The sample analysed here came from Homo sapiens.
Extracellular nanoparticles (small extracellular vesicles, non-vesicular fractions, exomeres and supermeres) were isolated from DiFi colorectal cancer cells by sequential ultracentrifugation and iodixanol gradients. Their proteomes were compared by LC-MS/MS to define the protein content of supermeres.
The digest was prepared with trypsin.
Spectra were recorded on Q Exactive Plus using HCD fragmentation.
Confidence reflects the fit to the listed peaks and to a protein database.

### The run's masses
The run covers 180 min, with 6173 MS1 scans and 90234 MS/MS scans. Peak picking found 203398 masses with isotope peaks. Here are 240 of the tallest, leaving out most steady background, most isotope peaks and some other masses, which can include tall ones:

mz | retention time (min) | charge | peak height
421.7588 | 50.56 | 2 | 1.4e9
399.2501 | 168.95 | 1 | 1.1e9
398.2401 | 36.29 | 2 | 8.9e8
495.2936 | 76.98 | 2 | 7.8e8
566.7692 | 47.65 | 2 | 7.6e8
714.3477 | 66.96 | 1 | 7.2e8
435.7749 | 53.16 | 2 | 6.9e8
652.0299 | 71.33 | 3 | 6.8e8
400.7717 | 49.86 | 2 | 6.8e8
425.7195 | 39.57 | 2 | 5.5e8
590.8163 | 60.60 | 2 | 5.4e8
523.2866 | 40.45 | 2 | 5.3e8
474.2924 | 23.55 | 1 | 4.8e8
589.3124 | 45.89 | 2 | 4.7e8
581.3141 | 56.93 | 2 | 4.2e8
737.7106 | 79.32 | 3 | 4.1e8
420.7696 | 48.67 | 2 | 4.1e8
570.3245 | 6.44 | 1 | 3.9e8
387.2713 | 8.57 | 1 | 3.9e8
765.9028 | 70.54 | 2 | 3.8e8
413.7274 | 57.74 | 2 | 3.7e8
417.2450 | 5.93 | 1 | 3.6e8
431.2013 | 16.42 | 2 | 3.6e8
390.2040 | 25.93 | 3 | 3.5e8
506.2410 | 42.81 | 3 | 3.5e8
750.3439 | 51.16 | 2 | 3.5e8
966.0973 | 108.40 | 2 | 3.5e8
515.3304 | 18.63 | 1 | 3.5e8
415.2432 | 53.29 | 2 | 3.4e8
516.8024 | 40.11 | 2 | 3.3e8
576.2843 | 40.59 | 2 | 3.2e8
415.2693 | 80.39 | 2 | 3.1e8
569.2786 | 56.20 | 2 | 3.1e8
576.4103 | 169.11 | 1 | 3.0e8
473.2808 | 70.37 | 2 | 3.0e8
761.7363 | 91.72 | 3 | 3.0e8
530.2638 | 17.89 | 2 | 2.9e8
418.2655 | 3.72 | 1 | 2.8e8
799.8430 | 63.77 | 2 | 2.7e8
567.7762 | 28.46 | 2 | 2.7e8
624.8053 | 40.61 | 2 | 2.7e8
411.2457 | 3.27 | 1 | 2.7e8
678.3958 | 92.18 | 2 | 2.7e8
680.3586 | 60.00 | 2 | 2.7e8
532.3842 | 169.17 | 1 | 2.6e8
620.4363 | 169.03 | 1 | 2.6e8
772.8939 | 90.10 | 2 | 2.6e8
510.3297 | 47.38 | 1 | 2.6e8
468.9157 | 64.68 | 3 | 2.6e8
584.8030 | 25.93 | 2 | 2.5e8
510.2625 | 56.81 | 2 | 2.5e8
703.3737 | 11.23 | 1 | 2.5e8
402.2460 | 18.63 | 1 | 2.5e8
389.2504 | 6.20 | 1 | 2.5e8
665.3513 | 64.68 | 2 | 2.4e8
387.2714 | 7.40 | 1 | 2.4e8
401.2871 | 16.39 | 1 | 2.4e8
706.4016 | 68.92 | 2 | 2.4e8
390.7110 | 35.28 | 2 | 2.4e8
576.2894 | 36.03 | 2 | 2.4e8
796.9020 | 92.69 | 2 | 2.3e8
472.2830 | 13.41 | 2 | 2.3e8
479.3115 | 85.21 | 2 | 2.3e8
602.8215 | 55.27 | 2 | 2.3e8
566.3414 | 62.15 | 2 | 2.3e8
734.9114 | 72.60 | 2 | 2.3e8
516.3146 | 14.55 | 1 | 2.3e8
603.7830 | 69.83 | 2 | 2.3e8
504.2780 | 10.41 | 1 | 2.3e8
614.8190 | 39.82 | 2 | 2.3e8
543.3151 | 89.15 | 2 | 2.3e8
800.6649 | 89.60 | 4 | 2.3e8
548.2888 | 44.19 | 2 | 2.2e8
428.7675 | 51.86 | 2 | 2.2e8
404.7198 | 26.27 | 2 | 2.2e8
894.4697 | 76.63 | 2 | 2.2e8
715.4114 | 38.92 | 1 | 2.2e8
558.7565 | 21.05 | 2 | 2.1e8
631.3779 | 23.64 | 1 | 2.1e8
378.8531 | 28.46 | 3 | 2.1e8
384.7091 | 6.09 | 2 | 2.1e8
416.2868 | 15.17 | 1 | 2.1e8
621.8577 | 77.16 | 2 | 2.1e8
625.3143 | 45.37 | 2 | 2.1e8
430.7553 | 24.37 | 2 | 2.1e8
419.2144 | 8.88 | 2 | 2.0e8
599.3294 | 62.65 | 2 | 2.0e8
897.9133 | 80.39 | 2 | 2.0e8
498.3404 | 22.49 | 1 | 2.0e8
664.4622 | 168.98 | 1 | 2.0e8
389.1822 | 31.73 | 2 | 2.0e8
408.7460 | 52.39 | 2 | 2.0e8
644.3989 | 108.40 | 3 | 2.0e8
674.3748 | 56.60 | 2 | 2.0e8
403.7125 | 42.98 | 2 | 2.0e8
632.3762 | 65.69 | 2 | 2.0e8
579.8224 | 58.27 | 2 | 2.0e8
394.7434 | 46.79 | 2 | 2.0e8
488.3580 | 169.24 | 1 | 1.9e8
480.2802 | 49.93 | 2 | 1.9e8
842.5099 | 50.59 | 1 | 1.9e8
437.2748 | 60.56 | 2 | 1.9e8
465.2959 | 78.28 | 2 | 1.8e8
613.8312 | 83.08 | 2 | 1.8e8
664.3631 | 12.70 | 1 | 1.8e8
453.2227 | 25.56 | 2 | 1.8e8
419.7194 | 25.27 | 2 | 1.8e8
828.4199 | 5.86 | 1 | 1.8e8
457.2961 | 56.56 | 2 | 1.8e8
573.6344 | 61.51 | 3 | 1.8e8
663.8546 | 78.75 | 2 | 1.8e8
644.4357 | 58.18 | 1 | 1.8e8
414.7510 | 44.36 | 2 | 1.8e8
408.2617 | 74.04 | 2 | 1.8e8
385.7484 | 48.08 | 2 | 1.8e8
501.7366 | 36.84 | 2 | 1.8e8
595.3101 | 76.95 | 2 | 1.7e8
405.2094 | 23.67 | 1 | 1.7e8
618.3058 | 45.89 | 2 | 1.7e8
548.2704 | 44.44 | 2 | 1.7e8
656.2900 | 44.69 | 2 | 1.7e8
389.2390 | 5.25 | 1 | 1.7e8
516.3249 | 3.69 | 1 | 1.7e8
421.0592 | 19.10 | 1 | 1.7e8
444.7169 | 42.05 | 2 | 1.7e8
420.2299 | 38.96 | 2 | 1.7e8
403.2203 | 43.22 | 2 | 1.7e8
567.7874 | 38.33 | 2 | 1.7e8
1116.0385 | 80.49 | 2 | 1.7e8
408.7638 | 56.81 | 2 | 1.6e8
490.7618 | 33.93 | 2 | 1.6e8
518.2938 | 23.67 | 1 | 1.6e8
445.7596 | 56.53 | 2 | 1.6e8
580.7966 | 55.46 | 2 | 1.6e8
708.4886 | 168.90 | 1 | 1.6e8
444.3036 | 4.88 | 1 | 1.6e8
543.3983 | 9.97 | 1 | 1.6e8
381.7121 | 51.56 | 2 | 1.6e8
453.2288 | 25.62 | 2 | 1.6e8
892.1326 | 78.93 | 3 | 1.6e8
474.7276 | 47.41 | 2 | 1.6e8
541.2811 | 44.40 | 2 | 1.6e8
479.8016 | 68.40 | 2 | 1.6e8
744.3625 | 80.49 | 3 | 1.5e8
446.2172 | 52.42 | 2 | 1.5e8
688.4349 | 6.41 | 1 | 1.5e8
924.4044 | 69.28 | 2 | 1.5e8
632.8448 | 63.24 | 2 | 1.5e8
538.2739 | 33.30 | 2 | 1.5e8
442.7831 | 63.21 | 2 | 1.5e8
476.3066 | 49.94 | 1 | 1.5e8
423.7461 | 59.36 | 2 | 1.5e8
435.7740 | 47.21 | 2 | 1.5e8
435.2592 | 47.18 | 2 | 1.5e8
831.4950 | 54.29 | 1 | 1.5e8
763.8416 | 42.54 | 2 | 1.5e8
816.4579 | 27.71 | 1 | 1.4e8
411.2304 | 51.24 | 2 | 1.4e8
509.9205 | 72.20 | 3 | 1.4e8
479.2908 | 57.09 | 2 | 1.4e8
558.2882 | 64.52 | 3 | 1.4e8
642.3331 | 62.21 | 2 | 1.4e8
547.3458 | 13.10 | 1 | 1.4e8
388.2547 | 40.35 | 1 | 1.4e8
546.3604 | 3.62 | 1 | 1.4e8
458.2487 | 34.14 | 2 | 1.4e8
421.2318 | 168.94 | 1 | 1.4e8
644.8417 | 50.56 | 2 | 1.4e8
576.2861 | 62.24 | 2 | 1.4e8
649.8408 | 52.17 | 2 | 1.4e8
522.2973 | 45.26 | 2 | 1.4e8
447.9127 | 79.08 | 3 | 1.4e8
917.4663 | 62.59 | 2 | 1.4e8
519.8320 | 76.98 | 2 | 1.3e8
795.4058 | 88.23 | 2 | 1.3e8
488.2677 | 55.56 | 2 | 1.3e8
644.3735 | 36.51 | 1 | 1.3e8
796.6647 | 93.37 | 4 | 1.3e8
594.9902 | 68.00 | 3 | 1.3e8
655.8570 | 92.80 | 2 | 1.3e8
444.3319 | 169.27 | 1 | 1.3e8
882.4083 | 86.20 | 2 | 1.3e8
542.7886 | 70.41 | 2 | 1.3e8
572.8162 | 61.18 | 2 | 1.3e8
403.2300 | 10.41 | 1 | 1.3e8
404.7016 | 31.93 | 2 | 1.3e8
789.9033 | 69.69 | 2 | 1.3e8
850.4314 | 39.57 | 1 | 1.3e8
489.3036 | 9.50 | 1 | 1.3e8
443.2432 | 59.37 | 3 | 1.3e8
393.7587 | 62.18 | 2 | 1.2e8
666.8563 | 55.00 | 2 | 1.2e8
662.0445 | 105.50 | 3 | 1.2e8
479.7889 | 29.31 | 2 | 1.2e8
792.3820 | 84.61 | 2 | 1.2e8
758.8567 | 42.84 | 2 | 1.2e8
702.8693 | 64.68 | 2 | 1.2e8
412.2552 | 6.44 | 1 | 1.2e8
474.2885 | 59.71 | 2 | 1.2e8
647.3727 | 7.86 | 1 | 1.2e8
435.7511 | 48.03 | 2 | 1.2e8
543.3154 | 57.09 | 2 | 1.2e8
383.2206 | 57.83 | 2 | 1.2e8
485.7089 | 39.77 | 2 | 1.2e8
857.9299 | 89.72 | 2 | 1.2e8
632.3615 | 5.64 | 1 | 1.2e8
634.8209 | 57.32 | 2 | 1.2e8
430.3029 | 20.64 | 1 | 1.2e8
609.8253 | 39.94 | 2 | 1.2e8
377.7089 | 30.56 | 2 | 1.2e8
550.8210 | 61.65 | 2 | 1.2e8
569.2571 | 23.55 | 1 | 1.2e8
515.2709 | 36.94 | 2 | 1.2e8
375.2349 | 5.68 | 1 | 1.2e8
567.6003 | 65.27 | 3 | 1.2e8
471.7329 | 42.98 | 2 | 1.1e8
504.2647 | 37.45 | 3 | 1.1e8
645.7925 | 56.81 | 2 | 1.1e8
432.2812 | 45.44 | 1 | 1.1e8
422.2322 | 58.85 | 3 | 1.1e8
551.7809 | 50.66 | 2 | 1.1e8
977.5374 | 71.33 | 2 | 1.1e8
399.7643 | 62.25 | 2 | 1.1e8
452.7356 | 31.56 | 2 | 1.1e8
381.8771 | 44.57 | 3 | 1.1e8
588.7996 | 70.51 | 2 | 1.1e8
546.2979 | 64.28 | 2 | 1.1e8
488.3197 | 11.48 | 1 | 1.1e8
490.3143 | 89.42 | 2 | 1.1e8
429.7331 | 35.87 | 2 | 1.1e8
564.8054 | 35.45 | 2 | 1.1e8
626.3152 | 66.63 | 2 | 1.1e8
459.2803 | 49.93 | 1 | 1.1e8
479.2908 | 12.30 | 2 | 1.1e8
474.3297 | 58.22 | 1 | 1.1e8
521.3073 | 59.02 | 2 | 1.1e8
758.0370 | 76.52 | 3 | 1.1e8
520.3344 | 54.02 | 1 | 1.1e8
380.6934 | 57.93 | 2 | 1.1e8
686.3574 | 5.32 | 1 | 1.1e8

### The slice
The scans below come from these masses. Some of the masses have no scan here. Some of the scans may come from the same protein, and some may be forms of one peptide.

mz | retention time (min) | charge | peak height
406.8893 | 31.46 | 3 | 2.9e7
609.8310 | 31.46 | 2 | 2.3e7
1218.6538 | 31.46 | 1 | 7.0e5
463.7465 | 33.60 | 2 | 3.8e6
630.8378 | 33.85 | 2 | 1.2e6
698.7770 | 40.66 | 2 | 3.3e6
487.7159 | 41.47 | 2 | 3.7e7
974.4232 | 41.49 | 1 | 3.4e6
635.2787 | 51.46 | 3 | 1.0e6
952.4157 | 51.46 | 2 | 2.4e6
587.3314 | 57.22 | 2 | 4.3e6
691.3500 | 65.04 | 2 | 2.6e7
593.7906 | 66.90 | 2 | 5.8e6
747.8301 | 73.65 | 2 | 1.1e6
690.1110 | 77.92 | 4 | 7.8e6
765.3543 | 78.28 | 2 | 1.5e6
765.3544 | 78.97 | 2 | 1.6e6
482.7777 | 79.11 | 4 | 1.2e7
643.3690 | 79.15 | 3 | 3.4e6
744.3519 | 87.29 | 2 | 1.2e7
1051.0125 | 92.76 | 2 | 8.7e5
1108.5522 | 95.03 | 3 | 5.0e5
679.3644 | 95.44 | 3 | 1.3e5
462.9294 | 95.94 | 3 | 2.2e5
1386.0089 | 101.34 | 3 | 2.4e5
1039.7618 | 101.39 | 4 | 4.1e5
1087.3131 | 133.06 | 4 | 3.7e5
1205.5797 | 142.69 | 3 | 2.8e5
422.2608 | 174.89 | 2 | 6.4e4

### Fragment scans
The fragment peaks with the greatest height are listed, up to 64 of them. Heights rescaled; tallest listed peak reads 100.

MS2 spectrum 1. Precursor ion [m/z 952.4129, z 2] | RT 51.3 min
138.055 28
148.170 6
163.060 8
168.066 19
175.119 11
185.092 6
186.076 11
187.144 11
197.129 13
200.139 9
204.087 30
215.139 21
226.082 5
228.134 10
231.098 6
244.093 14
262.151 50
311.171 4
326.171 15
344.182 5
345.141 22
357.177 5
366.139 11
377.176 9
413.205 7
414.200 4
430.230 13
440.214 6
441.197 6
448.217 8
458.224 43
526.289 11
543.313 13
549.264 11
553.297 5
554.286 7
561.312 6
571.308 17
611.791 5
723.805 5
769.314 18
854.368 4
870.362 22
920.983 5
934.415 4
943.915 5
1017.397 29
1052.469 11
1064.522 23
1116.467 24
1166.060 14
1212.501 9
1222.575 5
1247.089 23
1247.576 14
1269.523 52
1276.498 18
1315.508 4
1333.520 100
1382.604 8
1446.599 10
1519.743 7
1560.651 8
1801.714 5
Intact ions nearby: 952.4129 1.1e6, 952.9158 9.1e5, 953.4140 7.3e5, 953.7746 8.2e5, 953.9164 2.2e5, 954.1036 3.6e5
Interpretation: ITENIGC(cam)VM(ox)TGM(diox)TADSR (0.90)
Protein: Proteasome subunit alpha type-6 (PSMA6, P60900)
Fragment assignments: 175.119 [y1] | 187.144 [a2] | 197.129 [b2-H2O] | 200.139 [int(NI-CO)] | 215.139 [b2] | 226.082 [int(EN-H2O)] | 228.134 [int(NI)] | 231.098 [int(TE)] | 244.093 [int(EN)] | 262.151 [y2] | 326.171 [b3-H2O] | 344.182 [b3] | 345.141 [int(TEN)] | 357.177 [int(ENI)] | 377.176 [y3] | 414.200 [int(ENIG)] | 430.230 [a4] | 440.214 [b4-H2O] | 441.197 [b4-NH3] | 448.217 [y4] | 458.224 [b4] | 543.313 [a5] | 549.264 [y5] | 553.297 [b5-H2O] | 554.286 [b5-NH3] | 571.308 [b5] | 723.805 [y13++] | 769.314 [y7] | 870.362 [y8] | 1017.397 [y9] | 1052.469 [y10-CH4SO] | 1116.467 [y10] | 1212.501 [y11-CH4SO] | 1269.523 [y12-CH4SO] | 1276.498 [y11] | 1315.508 [y12-H2O] | 1333.520 [y12] | 1382.604 [y13-CH4SO] | 1446.599 [y13] | 1560.651 [y14]

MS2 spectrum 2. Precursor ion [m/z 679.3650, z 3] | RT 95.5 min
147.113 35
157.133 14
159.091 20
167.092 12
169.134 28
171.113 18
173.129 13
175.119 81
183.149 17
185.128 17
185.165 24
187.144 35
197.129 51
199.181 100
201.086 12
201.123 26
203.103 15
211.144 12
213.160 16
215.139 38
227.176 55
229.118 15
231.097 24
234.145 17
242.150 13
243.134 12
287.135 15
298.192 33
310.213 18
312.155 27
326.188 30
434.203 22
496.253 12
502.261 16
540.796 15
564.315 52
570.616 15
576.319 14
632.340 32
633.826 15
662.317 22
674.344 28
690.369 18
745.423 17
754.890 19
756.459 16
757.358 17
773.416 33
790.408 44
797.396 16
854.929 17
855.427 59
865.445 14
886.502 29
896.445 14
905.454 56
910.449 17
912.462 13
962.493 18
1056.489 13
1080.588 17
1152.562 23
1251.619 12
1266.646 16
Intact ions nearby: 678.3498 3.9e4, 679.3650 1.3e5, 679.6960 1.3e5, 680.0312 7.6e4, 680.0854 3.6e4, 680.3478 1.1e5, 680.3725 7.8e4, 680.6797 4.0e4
Interpretation: ILTEAEIDAH(cam)LVALAERD (0.90)
Protein: Proteasome subunit alpha type-6 (PSMA6, P60900)
Fragment assignments: 199.181 [a2] | 227.176 [b2] | 310.213 [b3-H2O] | 540.796 [y9++] | 576.319 [y10++] | 632.340 [b11++] | 633.826 [y11++] | 674.344 [y6] | 690.369 [y12++] | 754.890 [y13++] | 773.416 [y7] | 790.408 [y14++] | 854.929 [y15++] | 886.502 [y8] | 896.445 [y16-H2O++] | 905.454 [y16++] | 1080.588 [y9] | 1266.646 [y11]

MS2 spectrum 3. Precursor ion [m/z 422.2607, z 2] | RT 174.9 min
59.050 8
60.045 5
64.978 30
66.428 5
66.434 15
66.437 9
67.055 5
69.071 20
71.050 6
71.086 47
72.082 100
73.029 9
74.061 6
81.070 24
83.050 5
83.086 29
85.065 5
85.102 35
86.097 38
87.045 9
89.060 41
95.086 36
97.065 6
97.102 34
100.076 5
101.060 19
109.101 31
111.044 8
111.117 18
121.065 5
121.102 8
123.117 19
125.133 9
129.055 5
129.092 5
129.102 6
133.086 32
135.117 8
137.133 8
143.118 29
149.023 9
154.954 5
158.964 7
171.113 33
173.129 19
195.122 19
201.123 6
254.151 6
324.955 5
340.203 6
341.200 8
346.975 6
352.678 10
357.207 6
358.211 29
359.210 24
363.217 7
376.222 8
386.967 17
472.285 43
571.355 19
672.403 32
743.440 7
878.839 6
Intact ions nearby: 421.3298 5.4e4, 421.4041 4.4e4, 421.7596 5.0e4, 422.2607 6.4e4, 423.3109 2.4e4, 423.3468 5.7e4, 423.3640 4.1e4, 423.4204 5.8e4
Interpretation: VATVSLPR as its M+1 isotope (0.75)
Protein: Trypsin (P00761, Sus scrofa), a common contaminant, if the peptide is right
Fragment assignments: 60.045 [imm S] | 72.082 [imm V] | 74.061 [imm T] | 86.097 [imm L/I] | 143.118 [a2] | 171.113 [b2] | 254.151 [b3-H2O] | 363.217 [y7-H2O++] | 472.285 [y4] | 672.403 [y6] | 743.440 [y7]

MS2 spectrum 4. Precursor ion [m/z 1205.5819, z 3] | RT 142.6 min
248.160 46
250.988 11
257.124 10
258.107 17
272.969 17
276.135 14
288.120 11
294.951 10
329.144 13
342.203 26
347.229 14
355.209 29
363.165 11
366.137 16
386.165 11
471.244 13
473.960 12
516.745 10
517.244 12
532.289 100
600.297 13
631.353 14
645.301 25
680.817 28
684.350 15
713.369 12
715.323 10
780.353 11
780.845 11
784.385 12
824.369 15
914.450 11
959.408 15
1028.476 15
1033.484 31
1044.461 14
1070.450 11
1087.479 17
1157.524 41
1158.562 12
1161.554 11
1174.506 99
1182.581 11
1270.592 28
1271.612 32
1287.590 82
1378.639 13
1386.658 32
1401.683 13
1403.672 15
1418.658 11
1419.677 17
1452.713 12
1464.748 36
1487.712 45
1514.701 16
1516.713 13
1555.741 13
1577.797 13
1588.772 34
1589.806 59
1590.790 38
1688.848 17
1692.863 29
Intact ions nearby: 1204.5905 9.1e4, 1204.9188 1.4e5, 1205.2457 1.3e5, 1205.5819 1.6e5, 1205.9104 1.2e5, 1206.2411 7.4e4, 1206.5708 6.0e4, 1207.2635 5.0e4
Interpretation: not identified

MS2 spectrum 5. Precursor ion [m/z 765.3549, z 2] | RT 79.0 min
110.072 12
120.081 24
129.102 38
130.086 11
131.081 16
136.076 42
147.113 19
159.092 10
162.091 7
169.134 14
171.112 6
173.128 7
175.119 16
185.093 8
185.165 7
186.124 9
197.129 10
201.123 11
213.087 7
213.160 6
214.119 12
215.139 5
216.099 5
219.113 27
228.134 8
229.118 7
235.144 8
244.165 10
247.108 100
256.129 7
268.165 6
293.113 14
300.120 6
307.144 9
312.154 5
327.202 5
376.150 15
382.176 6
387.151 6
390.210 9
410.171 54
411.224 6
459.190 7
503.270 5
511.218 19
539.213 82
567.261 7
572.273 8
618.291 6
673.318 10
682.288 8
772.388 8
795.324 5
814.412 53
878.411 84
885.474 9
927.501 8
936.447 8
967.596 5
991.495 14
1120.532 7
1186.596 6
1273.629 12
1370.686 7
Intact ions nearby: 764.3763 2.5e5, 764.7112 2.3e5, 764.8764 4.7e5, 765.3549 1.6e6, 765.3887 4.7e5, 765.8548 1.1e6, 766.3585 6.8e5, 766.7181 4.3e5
Interpretation: (+26)-YGYEIPVDM(ox)LC(cam)K (0.90)
Protein: Proteasome subunit alpha type-6 (PSMA6, P60900)
Fragment assignments: 129.102 [y1-H2O] | 130.086 [y1-NH3] | 136.076 [imm Y] | 147.113 [y1] | 162.091 [a1] | 169.134 [int(PV-CO)] | 197.129 [int(PV)] | 219.113 [a2] | 247.108 [b2] | 293.113 [int(YE)] | 307.144 [y2] | 312.154 [int(PVD)] | 382.176 [a3] | 410.171 [b3] | 459.190 [int(PVDM(ox))] | 511.218 [a4] | 539.213 [b4] | 567.261 [y4] | 572.273 [int(PVDM(ox)L)] | 618.291 [y5-CH4SO] | 682.288 [y5] | 814.412 [y7-CH4SO] | 878.411 [y7] | 927.501 [y8-CH4SO] | 991.495 [y8] | 1120.532 [y9]

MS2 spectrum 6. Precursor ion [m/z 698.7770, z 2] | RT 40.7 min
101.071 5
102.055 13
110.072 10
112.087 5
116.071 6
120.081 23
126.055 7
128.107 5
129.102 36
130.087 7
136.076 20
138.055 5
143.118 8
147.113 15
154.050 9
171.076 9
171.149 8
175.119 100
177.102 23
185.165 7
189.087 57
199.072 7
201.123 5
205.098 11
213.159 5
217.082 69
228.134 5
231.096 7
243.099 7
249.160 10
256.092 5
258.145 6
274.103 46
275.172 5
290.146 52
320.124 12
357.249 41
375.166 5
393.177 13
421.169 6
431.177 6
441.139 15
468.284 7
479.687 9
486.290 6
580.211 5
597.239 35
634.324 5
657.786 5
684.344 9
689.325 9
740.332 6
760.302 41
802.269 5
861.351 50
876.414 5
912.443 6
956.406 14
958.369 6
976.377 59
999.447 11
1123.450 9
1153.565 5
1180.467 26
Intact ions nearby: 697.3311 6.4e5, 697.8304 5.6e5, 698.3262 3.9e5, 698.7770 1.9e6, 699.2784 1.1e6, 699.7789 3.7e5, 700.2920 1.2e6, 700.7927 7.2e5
Interpretation: SEGFDTYRC(triox)DR (0.90)
Protein: Proliferating cell nuclear antigen (PCNA, P12004)
Fragment assignments: 102.055 [imm E] | 112.087 [imm R-NH3] | 120.081 [imm F] | 136.076 [imm Y] | 175.119 [y1] | 177.102 [int(GF-CO)] | 189.087 [a2] | 199.072 [b2-H2O] | 205.098 [int(GF)] | 217.082 [b2] | 256.092 [b3-H2O] | 274.103 [b3] | 290.146 [y2] | 320.124 [int(GFD)] | 393.177 [a4] | 421.169 [b4] | 431.177 [y6++] | 441.139 [y3] | 479.687 [y7-H2O++] | 580.211 [y4-NH3] | 597.239 [y4] | 760.302 [y5] | 861.351 [y6] | 956.406 [b8] | 958.369 [y7-H2O] | 976.377 [y7] | 1123.450 [y8] | 1180.467 [y9]

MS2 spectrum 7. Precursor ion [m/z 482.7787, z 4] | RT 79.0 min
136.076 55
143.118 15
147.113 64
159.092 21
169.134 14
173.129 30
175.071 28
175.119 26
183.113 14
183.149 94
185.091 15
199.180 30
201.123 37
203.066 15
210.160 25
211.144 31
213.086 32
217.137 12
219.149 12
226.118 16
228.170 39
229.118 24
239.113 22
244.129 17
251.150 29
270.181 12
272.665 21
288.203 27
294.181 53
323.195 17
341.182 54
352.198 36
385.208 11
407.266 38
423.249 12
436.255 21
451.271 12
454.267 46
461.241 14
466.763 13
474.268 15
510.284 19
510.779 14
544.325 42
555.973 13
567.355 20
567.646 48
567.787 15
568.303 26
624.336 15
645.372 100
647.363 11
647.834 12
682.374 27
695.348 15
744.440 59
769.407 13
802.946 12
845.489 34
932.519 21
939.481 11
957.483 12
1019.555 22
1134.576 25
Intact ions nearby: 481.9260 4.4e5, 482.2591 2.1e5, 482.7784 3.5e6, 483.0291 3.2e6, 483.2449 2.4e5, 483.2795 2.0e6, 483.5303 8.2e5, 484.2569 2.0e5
Interpretation: KVPDKLLDSSTVTHLFK (0.99)
Protein: Proteasome subunit alpha type-6 (PSMA6, P60900)
Fragment assignments: 147.113 [y1] | 173.129 [int(TV-CO)] | 175.071 [int(SS)] | 183.113 [int(TV-H2O)] | 185.091 [int(PD-CO)] | 201.123 [int(TV)] | 203.066 [int(DS)] | 210.160 [b2-H2O] | 211.144 [b2-NH3] | 213.086 [int(PD)] | 228.170 [b2] | 229.118 [int(LD)] | 239.113 [int(TH)] | 244.129 [int(DK)] | 251.150 [int(HL)] | 272.665 [y4++] | 294.181 [y2] | 341.182 [int(PDK)] | 352.198 [int(THL)] | 407.266 [y3] | 423.249 [y7++] | 454.267 [int(PDKL)] | 466.763 [y8++] | 510.284 [y9++] | 544.325 [y4] | 567.646 [y15+++] | 567.787 [y10++] | 624.336 [y11++] | 645.372 [y5] | 682.374 [int(PDKLLD)] | 744.440 [y6] | 845.489 [y7] | 932.519 [y8] | 1019.555 [y9] | 1134.576 [y10]

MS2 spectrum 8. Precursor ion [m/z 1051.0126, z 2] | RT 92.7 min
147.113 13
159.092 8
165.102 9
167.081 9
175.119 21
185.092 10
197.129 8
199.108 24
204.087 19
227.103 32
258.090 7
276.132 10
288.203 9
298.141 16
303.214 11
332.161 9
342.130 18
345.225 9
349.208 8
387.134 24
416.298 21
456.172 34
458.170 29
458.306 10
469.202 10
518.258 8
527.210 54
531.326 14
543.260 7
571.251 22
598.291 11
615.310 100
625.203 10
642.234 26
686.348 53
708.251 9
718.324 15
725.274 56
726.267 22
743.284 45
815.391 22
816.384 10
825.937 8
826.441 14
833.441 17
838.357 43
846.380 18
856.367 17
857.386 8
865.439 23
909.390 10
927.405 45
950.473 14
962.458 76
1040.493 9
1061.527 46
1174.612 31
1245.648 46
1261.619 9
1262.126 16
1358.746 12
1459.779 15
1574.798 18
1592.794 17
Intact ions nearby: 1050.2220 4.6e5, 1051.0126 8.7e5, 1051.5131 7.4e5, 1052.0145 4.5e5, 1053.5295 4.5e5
Interpretation: (+26)-AEDNADTLALVFEAPNQEK (0.85)
Protein: Proliferating cell nuclear antigen (PCNA, P12004)
Fragment assignments: 147.113 [y1] | 199.108 [a2] | 227.103 [b2] | 298.141 [int(EAP)] | 342.130 [b3] | 456.172 [b4] | 469.202 [int(PNQE)] | 518.258 [y4] | 527.210 [b5] | 615.310 [y5] | 642.234 [b6] | 686.348 [y6] | 725.274 [b7-H2O] | 743.284 [b7] | 815.391 [y7] | 838.357 [b8-H2O] | 856.367 [b8] | 909.390 [b9-H2O] | 927.405 [b9] | 962.458 [y8] | 1040.493 [b10] | 1061.527 [y9] | 1174.612 [y10] | 1245.648 [y11] | 1459.779 [y13] | 1574.798 [y14]

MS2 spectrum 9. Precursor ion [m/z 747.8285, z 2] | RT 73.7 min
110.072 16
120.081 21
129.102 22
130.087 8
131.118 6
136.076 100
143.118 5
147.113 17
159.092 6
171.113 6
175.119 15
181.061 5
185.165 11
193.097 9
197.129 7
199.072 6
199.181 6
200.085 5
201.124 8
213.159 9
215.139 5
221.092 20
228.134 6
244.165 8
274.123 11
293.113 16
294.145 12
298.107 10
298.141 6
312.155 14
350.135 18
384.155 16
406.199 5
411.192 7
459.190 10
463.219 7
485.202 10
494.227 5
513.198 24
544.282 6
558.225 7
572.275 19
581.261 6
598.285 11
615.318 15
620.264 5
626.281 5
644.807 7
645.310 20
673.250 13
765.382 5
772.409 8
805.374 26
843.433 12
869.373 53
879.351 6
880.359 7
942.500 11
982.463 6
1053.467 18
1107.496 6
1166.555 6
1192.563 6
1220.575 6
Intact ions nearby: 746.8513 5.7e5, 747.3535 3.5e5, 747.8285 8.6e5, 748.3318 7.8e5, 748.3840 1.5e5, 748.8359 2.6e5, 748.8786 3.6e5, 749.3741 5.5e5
Interpretation: YGYEIPVDM(ox)LC(triox)K (0.90)
Protein: Proteasome subunit alpha type-6 (PSMA6, P60900)
Fragment assignments: 129.102 [y1-H2O] | 130.087 [y1-NH3] | 136.076 [imm Y] | 147.113 [y1] | 193.097 [a2] | 221.092 [b2] | 298.107 [y2] | 312.155 [int(PVD)] | 350.135 [int(GYE)] | 384.155 [b3] | 406.199 [int(YEI)] | 411.192 [y3] | 459.190 [int(PVDM(ox))] | 463.219 [int(GYEI)] | 485.202 [a4] | 494.227 [y4-CH4SO] | 513.198 [b4] | 558.225 [y4] | 572.275 [int(PVDM(ox)L)] | 598.285 [a5] | 626.281 [b5] | 673.250 [y5] | 805.374 [y7-CH4SO] | 869.373 [y7] | 982.463 [y8]

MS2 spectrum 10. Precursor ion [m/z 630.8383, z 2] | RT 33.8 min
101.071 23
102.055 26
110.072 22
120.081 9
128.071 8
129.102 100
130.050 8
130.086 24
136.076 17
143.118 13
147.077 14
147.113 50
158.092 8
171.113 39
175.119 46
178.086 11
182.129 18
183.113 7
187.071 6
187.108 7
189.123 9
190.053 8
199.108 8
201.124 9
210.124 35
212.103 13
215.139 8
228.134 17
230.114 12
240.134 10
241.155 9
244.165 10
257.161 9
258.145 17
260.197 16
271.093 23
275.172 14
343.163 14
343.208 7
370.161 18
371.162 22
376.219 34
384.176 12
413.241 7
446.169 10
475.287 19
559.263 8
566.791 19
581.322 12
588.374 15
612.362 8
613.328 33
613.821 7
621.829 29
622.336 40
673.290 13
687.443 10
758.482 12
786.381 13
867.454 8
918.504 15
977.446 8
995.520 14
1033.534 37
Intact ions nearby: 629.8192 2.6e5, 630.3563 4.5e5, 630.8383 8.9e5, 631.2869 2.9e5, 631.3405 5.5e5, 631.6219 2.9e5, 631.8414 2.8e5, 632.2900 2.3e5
Interpretation: (ac)-GKDC(cam)AVIVTQK (0.90)
Protein: Proteasome subunit alpha type-6 (PSMA6, P60900)
Fragment assignments: 101.071 [imm Q] | 129.102 [y1-H2O] | 130.086 [y1-NH3] | 147.113 [y1] | 210.124 [b2-H2O] | 228.134 [b2] | 257.161 [y2-H2O] | 258.145 [y2-NH3] | 275.172 [y2] | 343.163 [b3] | 376.219 [y3] | 446.169 [int(DC(cam)AV)] | 475.287 [y4] | 581.322 [y10++] | 588.374 [y5] | 621.829 [precursor-H2O++] | 622.336 [precursor-H2O++ isotope] | 673.290 [b6] | 687.443 [y6] | 758.482 [y7] | 786.381 [b7] | 867.454 [b8-H2O] | 918.504 [y8] | 1033.534 [y9]

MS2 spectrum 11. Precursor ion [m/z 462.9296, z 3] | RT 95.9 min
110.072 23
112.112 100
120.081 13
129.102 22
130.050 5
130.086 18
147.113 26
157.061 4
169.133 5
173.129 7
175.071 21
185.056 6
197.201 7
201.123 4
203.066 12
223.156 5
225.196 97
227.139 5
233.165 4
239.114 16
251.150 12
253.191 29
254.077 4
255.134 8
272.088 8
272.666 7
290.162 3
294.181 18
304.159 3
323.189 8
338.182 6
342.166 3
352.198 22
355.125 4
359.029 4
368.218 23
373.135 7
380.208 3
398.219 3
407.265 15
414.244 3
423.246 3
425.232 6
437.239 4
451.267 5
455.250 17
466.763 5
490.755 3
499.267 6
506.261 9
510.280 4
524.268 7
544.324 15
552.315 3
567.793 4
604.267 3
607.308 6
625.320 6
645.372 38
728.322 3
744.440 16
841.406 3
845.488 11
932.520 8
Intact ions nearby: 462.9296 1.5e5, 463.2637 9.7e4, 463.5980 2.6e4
Compared with scan 7, this peptide measures about 541.32 Da lighter. The peaks in common include scan 7's y5, y6, y7, y7++, y8, y8++, y9++ and y10++.
Interpretation: (+26)-LLDSSTVTHLFK (0.90)
Protein: Proteasome subunit alpha type-6 (PSMA6, P60900)
Fragment assignments: 110.072 [imm H] | 112.112 [a1] | 120.081 [imm F] | 129.102 [y1-H2O] | 130.086 [y1-NH3] | 147.113 [y1] | 157.061 [int(SS-H2O)] | 173.129 [int(TV-CO)] | 175.071 [int(SS)] | 185.056 [int(DS-H2O)] | 201.123 [int(TV)] | 203.066 [int(DS)] | 223.156 [int(HL-CO)] | 225.196 [a2] | 239.114 [int(TH)] | 251.150 [int(HL)] | 253.191 [b2] | 272.666 [y4++] | 294.181 [y2] | 323.189 [y5++] | 338.182 [int(VTH)] | 352.198 [int(THL)] | 368.218 [b3] | 398.219 [int(HLF)] | 407.265 [y3] | 414.244 [y7-H2O++] | 423.246 [y7++] | 437.239 [b4-H2O] | 451.267 [int(VTHL)] | 455.250 [b4] | 466.763 [y8++] | 490.755 [b9++] | 499.267 [int(THLF)] | 510.280 [y9++] | 524.268 [b5-H2O] | 544.324 [y4] | 567.793 [y10++] | 625.320 [b6-H2O] | 645.372 [y5] | 744.440 [y6] | 845.488 [y7] | 932.520 [y8]

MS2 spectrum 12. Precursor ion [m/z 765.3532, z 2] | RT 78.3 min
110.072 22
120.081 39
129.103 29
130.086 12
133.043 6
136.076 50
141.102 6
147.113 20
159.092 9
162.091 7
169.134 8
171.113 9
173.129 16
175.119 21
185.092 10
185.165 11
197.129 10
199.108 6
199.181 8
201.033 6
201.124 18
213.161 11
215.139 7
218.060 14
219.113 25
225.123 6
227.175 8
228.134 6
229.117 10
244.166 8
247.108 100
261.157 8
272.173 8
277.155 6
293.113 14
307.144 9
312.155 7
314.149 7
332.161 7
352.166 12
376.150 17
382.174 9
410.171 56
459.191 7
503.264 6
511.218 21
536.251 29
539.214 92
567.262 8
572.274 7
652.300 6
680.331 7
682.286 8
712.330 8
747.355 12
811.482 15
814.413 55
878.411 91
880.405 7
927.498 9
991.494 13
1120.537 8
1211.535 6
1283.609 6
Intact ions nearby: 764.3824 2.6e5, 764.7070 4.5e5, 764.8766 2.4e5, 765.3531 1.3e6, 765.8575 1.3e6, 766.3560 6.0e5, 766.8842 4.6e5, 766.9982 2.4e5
Same precursor as scan 5. The peaks in common include that scan's b4, y1, y2, y4, y5, y7, y8 and y9.
Interpretation: (+26)-YGYEIPVDM(ox)LC(cam)K (0.90)
Protein: Proteasome subunit alpha type-6 (PSMA6, P60900)
Fragment assignments: 129.103 [y1-H2O] | 130.086 [y1-NH3] | 133.043 [imm C(cam)] | 136.076 [imm Y] | 147.113 [y1] | 162.091 [a1] | 169.134 [int(PV-CO)] | 197.129 [int(PV)] | 219.113 [a2] | 247.108 [b2] | 293.113 [int(YE)] | 307.144 [y2] | 312.155 [int(PVD)] | 382.174 [a3] | 410.171 [b3] | 459.191 [int(PVDM(ox))] | 503.264 [y4-CH4SO] | 511.218 [a4] | 539.214 [b4] | 567.262 [y4] | 572.274 [int(PVDM(ox)L)] | 652.300 [b5] | 682.286 [y5] | 814.413 [y7-CH4SO] | 878.411 [y7] | 927.498 [y8-CH4SO] | 991.494 [y8] | 1120.537 [y9] | 1283.609 [y10]

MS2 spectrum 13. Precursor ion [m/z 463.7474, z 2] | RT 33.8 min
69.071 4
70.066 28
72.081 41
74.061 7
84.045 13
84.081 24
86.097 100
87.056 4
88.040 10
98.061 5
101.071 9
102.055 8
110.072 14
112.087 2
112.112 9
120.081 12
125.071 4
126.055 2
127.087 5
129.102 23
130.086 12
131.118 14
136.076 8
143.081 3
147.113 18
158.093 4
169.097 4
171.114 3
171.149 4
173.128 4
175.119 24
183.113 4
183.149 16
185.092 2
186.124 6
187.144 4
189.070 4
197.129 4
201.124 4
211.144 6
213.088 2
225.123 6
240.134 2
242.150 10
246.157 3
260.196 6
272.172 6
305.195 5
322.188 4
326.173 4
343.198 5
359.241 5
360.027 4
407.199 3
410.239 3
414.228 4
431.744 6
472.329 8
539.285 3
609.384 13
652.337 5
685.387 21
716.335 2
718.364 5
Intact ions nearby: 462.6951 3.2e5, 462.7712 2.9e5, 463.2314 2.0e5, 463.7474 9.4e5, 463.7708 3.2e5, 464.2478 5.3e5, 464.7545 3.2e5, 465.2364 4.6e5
Interpretation: none found

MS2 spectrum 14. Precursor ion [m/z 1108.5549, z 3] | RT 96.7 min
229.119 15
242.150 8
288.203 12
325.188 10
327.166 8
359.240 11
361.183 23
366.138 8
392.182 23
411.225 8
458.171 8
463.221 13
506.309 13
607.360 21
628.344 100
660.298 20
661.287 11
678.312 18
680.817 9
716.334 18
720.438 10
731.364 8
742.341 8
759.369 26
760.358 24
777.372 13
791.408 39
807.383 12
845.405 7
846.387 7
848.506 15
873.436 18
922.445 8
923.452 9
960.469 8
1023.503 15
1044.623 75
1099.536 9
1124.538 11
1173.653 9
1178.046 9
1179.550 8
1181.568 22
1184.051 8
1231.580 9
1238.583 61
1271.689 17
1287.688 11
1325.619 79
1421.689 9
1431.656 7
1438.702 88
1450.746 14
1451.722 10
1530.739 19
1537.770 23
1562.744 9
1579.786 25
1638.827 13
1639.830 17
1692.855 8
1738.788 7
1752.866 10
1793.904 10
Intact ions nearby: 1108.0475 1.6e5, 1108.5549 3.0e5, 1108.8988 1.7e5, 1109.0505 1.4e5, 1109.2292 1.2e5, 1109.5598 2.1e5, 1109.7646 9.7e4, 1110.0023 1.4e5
Interpretation: LSQTSNVDKEEEAVTIEM(diox)NEPVQLTFALR (0.90)
Protein: Proliferating cell nuclear antigen (PCNA, P12004)
Fragment assignments: 242.150 [int(QL)] | 288.203 [y2] | 325.188 [int(PVQ)] | 359.240 [y3] | 506.309 [y4] | 607.360 [y5] | 680.817 [b12++] | 716.334 [b13++] | 720.438 [y6] | 807.383 [b15-H2O++] | 845.405 [b8] | 848.506 [y7] | 1044.623 [y9] | 1173.653 [y10] | 1231.580 [b11] | 1238.583 [b22++] | 1287.688 [y11] | 1431.656 [b13] | 1438.702 [y25-H2O++] | 1450.746 [y12] | 1530.739 [b14] | 1562.744 [y13-NH3] | 1579.786 [y13] | 1692.855 [y14] | 1793.904 [y15]

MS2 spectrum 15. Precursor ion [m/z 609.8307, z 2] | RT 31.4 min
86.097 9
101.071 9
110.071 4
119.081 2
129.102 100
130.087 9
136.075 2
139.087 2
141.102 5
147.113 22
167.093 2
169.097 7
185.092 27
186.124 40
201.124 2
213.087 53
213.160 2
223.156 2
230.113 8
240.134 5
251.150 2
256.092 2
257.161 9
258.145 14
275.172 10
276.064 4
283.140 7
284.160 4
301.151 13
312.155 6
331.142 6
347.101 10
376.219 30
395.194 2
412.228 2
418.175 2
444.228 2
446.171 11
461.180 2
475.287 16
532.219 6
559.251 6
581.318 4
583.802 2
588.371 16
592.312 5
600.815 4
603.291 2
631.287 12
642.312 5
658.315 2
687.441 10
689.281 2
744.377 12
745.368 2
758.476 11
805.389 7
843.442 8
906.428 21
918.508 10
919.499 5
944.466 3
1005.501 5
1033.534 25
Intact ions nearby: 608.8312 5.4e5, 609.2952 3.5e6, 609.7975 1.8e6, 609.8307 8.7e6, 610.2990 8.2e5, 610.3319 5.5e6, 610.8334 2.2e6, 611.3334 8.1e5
Compared with scan 10, the neutral mass is about 42.02 Da lighter. The peaks in common include scan 10's y3, y4, y5, y6, y7, y8, y9 and y10++. Shifted by that mass: scan 10's b2 to 186.124, b3 to 301.151, b6 to 631.287, b7 to 744.377.
Interpretation: GKDC(cam)AVIVTQK (0.99)
Protein: Proteasome subunit alpha type-6 (PSMA6, P60900)
Fragment assignments: 86.097 [imm L/I] | 101.071 [imm Q] | 129.102 [y1-H2O] | 130.087 [y1-NH3] | 147.113 [y1] | 169.097 [b2-NH3] | 186.124 [b2] | 201.124 [int(VT)] | 213.160 [int(VI)] | 230.113 [int(TQ)] | 257.161 [y2-H2O] | 258.145 [y2-NH3] | 275.172 [y2] | 276.064 [int(DC(cam))] | 283.140 [b3-H2O] | 301.151 [b3] | 331.142 [int(C(cam)AV)] | 347.101 [int(DC(cam)A)] | 376.219 [y3] | 444.228 [int(C(cam)AVI)] | 446.171 [int(DC(cam)AV)] | 461.180 [b4] | 475.287 [y4] | 532.219 [b5] | 581.318 [y10++] | 588.371 [y5] | 603.291 [a6] | 631.287 [b6] | 687.441 [y6] | 744.377 [b7] | 758.476 [y7] | 843.442 [b8] | 918.508 [y8] | 1033.534 [y9]

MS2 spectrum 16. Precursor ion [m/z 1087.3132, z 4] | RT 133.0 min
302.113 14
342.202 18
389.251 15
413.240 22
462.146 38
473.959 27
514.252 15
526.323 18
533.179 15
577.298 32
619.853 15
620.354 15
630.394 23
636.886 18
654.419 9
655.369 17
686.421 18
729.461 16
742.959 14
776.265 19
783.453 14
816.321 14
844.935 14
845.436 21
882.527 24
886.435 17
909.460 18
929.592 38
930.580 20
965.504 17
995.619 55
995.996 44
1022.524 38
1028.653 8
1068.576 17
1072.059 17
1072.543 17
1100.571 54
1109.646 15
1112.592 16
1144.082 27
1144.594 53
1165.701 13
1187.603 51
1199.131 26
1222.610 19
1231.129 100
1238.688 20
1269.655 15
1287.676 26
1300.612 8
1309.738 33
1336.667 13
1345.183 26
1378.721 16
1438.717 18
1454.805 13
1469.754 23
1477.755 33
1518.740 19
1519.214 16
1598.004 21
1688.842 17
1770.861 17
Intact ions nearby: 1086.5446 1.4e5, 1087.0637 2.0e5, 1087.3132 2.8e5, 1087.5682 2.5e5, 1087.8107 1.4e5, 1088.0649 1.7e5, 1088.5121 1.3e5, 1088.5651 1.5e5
Interpretation: VLEALKDLINEAC(cam)WDISSSGVNLQSM(ox)DSSHVSLVQLTLR as its M+2 isotope (0.99)
Protein: Proliferating cell nuclear antigen (PCNA, P12004)
Fragment assignments: 302.113 [int(WD)] | 342.202 [b3] | 389.251 [y3] | 413.240 [b4] | 462.146 [int(C(cam)WD)] | 526.323 [b5] | 533.179 [int(AC(cam)WD)] | 619.853 [b11++] | 620.354 [b11++ isotope] | 630.394 [y5] | 654.419 [b6] | 655.369 [b12++] | 729.461 [y6] | 844.935 [y15++] | 845.436 [y15++ isotope] | 882.527 [b8] | 929.592 [y8] | 965.504 [y17++] | 995.619 [b9] | 1022.524 [y18++] | 1028.653 [y9] | 1068.576 [y20-CH4SO++] | 1072.059 [y19++] | 1100.571 [y20++] | 1109.646 [b10] | 1144.082 [y21++] | 1165.701 [y10] | 1187.603 [y22++] | 1222.610 [y23-NH3++] | 1231.129 [y23++] | 1238.688 [b11] | 1287.676 [y24++] | 1309.738 [b12] | 1336.667 [y25-NH3++] | 1345.183 [y25++] | 1454.805 [y13] | 1469.754 [b13] | 1688.842 [y15] | 1770.861 [b15]

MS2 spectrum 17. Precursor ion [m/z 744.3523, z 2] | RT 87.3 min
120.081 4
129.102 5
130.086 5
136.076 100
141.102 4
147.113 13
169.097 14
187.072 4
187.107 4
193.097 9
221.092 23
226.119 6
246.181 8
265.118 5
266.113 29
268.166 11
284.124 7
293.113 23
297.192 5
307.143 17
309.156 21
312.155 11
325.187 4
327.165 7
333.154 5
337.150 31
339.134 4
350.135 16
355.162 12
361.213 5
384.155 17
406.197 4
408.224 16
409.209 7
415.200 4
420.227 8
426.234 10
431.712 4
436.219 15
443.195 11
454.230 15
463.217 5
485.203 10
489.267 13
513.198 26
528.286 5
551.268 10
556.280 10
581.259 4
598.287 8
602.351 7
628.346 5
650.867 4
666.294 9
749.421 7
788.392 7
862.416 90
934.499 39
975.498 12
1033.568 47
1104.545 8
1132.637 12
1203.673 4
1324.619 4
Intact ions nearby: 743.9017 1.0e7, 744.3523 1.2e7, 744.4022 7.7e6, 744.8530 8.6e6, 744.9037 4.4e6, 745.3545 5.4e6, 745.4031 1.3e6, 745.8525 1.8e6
Relative to scan 9, this peptide measures about 6.95 Da lighter. Shared peaks include scan 9's b2, b3, b4 and y1. Shifted by that mass: that scan's y4 to 551.268, y5 to 666.294, y7 to 862.416, y8 to 975.498.
Interpretation: YGYEIPVDMLC(cam)K (0.99)
Protein: Proteasome subunit alpha type-6 (PSMA6, P60900)
Fragment assignments: 129.102 [y1-H2O] | 130.086 [y1-NH3] | 136.076 [imm Y] | 147.113 [y1] | 193.097 [a2] | 221.092 [b2] | 265.118 [int(YE-CO)] | 293.113 [int(YE)] | 307.143 [y2] | 312.155 [int(PVD)] | 350.135 [int(GYE)] | 384.155 [b3] | 406.197 [int(YEI)] | 420.227 [y3] | 431.712 [y7++] | 443.195 [int(PVDM)] | 463.217 [int(GYEI)] | 485.203 [a4] | 513.198 [b4] | 551.268 [y4] | 556.280 [int(PVDML)] | 666.294 [y5] | 862.416 [y7] | 975.498 [y8] | 1104.545 [y9] | 1324.619 [y11]

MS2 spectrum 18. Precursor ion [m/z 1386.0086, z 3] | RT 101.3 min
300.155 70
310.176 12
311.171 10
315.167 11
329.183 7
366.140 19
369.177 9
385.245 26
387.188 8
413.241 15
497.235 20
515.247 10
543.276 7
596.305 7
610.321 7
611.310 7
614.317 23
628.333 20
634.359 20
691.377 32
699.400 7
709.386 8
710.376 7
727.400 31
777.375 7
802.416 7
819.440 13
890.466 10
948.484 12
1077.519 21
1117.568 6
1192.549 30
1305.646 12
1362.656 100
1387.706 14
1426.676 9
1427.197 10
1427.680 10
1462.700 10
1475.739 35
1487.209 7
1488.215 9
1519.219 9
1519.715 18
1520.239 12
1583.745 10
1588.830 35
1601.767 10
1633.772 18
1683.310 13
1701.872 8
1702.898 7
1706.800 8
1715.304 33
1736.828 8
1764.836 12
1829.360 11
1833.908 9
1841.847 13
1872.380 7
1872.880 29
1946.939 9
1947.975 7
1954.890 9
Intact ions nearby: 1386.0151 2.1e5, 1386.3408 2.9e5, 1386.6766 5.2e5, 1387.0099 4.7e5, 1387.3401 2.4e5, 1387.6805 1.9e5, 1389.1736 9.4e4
Interpretation: IADISQVYTQNAEM(ox)RPLGC(cam)C(cam)MILIGIDEEQGPQVYK (0.85); alternatively IADISQVYTQNAEMRPLGC(cam)C(cam)M(ox)ILIGIDEEQGPQVYK (0.15)
The doubt is over which residue is modified.
Protein: Proteasome subunit alpha type-6 (PSMA6, P60900)
Fragment assignments for the leading candidate: 300.155 [b3] | 310.176 [y2] | 311.171 [int(ISQ-H2O)] | 315.167 [int(SQV)] | 329.183 [int(ISQ)] | 385.245 [a4] | 387.188 [int(ADIS)] | 413.241 [b4] | 610.321 [b6-H2O] | 611.310 [b6-NH3] | 628.333 [b6] | 634.359 [y5] | 691.377 [y6] | 699.400 [a7] | 709.386 [b7-H2O] | 710.376 [b7-NH3] | 727.400 [b7] | 802.416 [y7-NH3] | 819.440 [y7] | 890.466 [b8] | 948.484 [y8] | 1077.519 [y9] | 1192.549 [y10] | 1305.646 [y11] | 1362.656 [y12] | 1426.676 [y24++] | 1475.739 [y13] | 1519.219 [y26++] | 1519.715 [y26++ isotope] | 1588.830 [y14] | 1601.767 [y28-CH4SO++] | 1633.772 [y28++] | 1683.310 [y29-CH4SO++] | 1706.800 [y29-NH3++] | 1715.304 [y29++] | 1736.828 [b15] | 1764.836 [y30++] | 1833.908 [b16] | 1872.380 [y32++] | 1872.880 [y32++ isotope]

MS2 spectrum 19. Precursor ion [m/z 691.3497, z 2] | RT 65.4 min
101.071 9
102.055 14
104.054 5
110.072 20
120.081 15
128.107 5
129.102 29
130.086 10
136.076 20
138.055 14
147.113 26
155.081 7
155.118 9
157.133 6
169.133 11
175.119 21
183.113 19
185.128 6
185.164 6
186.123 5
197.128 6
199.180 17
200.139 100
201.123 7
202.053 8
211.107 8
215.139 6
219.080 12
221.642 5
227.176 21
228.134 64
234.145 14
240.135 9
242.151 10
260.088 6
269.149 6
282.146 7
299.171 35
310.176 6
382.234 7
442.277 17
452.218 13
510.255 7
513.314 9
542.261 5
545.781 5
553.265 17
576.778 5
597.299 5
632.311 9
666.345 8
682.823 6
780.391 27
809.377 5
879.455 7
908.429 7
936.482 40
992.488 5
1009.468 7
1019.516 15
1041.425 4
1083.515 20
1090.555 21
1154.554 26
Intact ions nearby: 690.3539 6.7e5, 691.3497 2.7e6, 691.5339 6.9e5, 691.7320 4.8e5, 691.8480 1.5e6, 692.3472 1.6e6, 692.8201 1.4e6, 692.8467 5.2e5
Interpretation: NLAM(ox)GVNLTSMSK (0.99)
Protein: Proliferating cell nuclear antigen (PCNA, P12004)
Fragment assignments: 104.054 [imm M] | 129.102 [y1-H2O] | 130.086 [y1-NH3] | 147.113 [y1] | 157.133 [int(LA-CO)] | 185.128 [int(LA)] | 197.128 [int(LT-H2O)] | 200.139 [a2] | 211.107 [b2-NH3] | 215.139 [int(LT)] | 219.080 [int(AM(ox))] | 228.134 [b2] | 234.145 [y2] | 282.146 [b3-NH3] | 299.171 [b3] | 452.218 [y4] | 542.261 [y10++] | 553.265 [y5] | 666.345 [y6] | 780.391 [y7] | 879.455 [y8] | 936.482 [y9] | 1019.516 [y10-CH4SO] | 1083.515 [y10] | 1090.555 [y11-CH4SO] | 1154.554 [y11]

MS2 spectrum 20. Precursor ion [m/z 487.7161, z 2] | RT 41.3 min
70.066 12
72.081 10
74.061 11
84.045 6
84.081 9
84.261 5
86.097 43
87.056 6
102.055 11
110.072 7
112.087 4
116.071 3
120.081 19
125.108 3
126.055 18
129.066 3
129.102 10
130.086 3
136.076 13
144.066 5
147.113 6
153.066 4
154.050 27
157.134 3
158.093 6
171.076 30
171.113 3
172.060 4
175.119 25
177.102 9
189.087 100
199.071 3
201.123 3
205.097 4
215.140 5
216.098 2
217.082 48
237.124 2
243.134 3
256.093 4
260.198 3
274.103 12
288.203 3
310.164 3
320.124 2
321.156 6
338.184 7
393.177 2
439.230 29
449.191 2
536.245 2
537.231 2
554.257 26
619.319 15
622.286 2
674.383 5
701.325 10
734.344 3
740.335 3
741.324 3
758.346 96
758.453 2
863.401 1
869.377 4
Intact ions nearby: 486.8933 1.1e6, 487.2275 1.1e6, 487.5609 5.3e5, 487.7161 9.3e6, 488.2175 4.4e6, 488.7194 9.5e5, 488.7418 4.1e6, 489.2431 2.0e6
Compared with scan 6, the neutral mass is about 422.12 Da lighter. Shared peaks include scan 6's b2, b3 and y1. Shifted by that mass: scan 6's y5 to 338.184 (y2 here), y6 to 439.230 (y3 here), y7 to 554.257 (y4 here), y8 to 701.325 (y5 here), y9 to 758.346 (y6 here).
Interpretation: SEGFDTYR (0.99)
Protein: Proliferating cell nuclear antigen (PCNA, P12004)
Fragment assignments: 74.061 [imm T] | 84.045 [imm E-H2O] | 102.055 [imm E] | 112.087 [imm R-NH3] | 120.081 [imm F] | 136.076 [imm Y] | 158.093 [y1-NH3] | 175.119 [y1] | 177.102 [int(GF-CO)] | 189.087 [a2] | 199.071 [b2-H2O] | 205.097 [int(GF)] | 217.082 [b2] | 256.093 [b3-H2O] | 274.103 [b3] | 320.124 [int(GFD)] | 321.156 [y2-NH3] | 338.184 [y2] | 439.230 [y3] | 536.245 [y4-H2O] | 537.231 [y4-NH3] | 554.257 [y4] | 701.325 [y5] | 740.335 [y6-H2O] | 741.324 [y6-NH3] | 758.346 [y6] | 869.377 [y7-H2O]

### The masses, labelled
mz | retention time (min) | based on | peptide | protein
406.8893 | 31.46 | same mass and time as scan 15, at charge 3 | GKDC(cam)AVIVTQK | PSMA6
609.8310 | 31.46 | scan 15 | GKDC(cam)AVIVTQK | PSMA6
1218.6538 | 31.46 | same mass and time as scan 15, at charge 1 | GKDC(cam)AVIVTQK | PSMA6
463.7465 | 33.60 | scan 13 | unknown | -
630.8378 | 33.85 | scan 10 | (ac)-GKDC(cam)AVIVTQK | PSMA6
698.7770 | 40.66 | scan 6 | SEGFDTYRC(triox)DR | PCNA
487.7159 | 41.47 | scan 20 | SEGFDTYR | PCNA
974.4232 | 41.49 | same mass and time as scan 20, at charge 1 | SEGFDTYR | PCNA
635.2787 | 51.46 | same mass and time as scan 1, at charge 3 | ITENIGC(cam)VM(ox)TGM(diox)TADSR | PSMA6
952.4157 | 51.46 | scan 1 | ITENIGC(cam)VM(ox)TGM(diox)TADSR | PSMA6
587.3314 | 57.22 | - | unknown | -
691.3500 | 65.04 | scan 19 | NLAM(ox)GVNLTSMSK | PCNA
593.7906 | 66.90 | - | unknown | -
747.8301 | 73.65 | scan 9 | YGYEIPVDM(ox)LC(triox)K | PSMA6
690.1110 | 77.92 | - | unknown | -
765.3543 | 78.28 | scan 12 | (+26)-YGYEIPVDM(ox)LC(cam)K | PSMA6
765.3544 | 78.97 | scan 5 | (+26)-YGYEIPVDM(ox)LC(cam)K | PSMA6
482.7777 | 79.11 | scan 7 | KVPDKLLDSSTVTHLFK | PSMA6
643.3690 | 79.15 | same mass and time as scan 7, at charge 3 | KVPDKLLDSSTVTHLFK | PSMA6
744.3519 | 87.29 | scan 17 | YGYEIPVDMLC(cam)K | PSMA6
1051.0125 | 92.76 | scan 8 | (+26)-AEDNADTLALVFEAPNQEK | PCNA
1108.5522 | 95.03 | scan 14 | LSQTSNVDKEEEAVTIEM(diox)NEPVQLTFALR | PCNA
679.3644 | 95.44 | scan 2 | ILTEAEIDAH(cam)LVALAERD | PSMA6
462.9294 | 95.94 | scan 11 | (+26)-LLDSSTVTHLFK | PSMA6
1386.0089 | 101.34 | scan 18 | IADISQVYTQNAEM(ox)RPLGC(cam)C(cam)MILIGIDEEQGPQVYK (site uncertain) | PSMA6
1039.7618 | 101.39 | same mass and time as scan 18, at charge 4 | IADISQVYTQNAEM(ox)RPLGC(cam)C(cam)MILIGIDEEQGPQVYK (site uncertain) | PSMA6
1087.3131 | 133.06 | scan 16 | VLEALKDLINEAC(cam)WDISSSGVNLQSM(ox)DSSHVSLVQLTLR as its M+2 isotope | PCNA
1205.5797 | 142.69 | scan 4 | unknown | -
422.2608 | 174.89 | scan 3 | VATVSLPR as its M+1 isotope (uncertain) | Trypsin (P00761) of Sus scrofa, a contaminant, if the peptide is right

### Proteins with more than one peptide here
- Scans 1, 2, 5, 7, 9, 10, 11, 12, 15, 17 and 18: 7 peptides of Proteasome subunit alpha type-6 (PSMA6, P60900). These scans cover residues 44-88, 105-116, 118-153 and 229-246 of its 246 residues.
- Scans 6, 8, 14, 16, 19 and 20: 6 peptides of Proliferating cell nuclear antigen (PCNA, P12004). These scans cover residues 15-77, 92-110 and 182-210 of its 261 residues.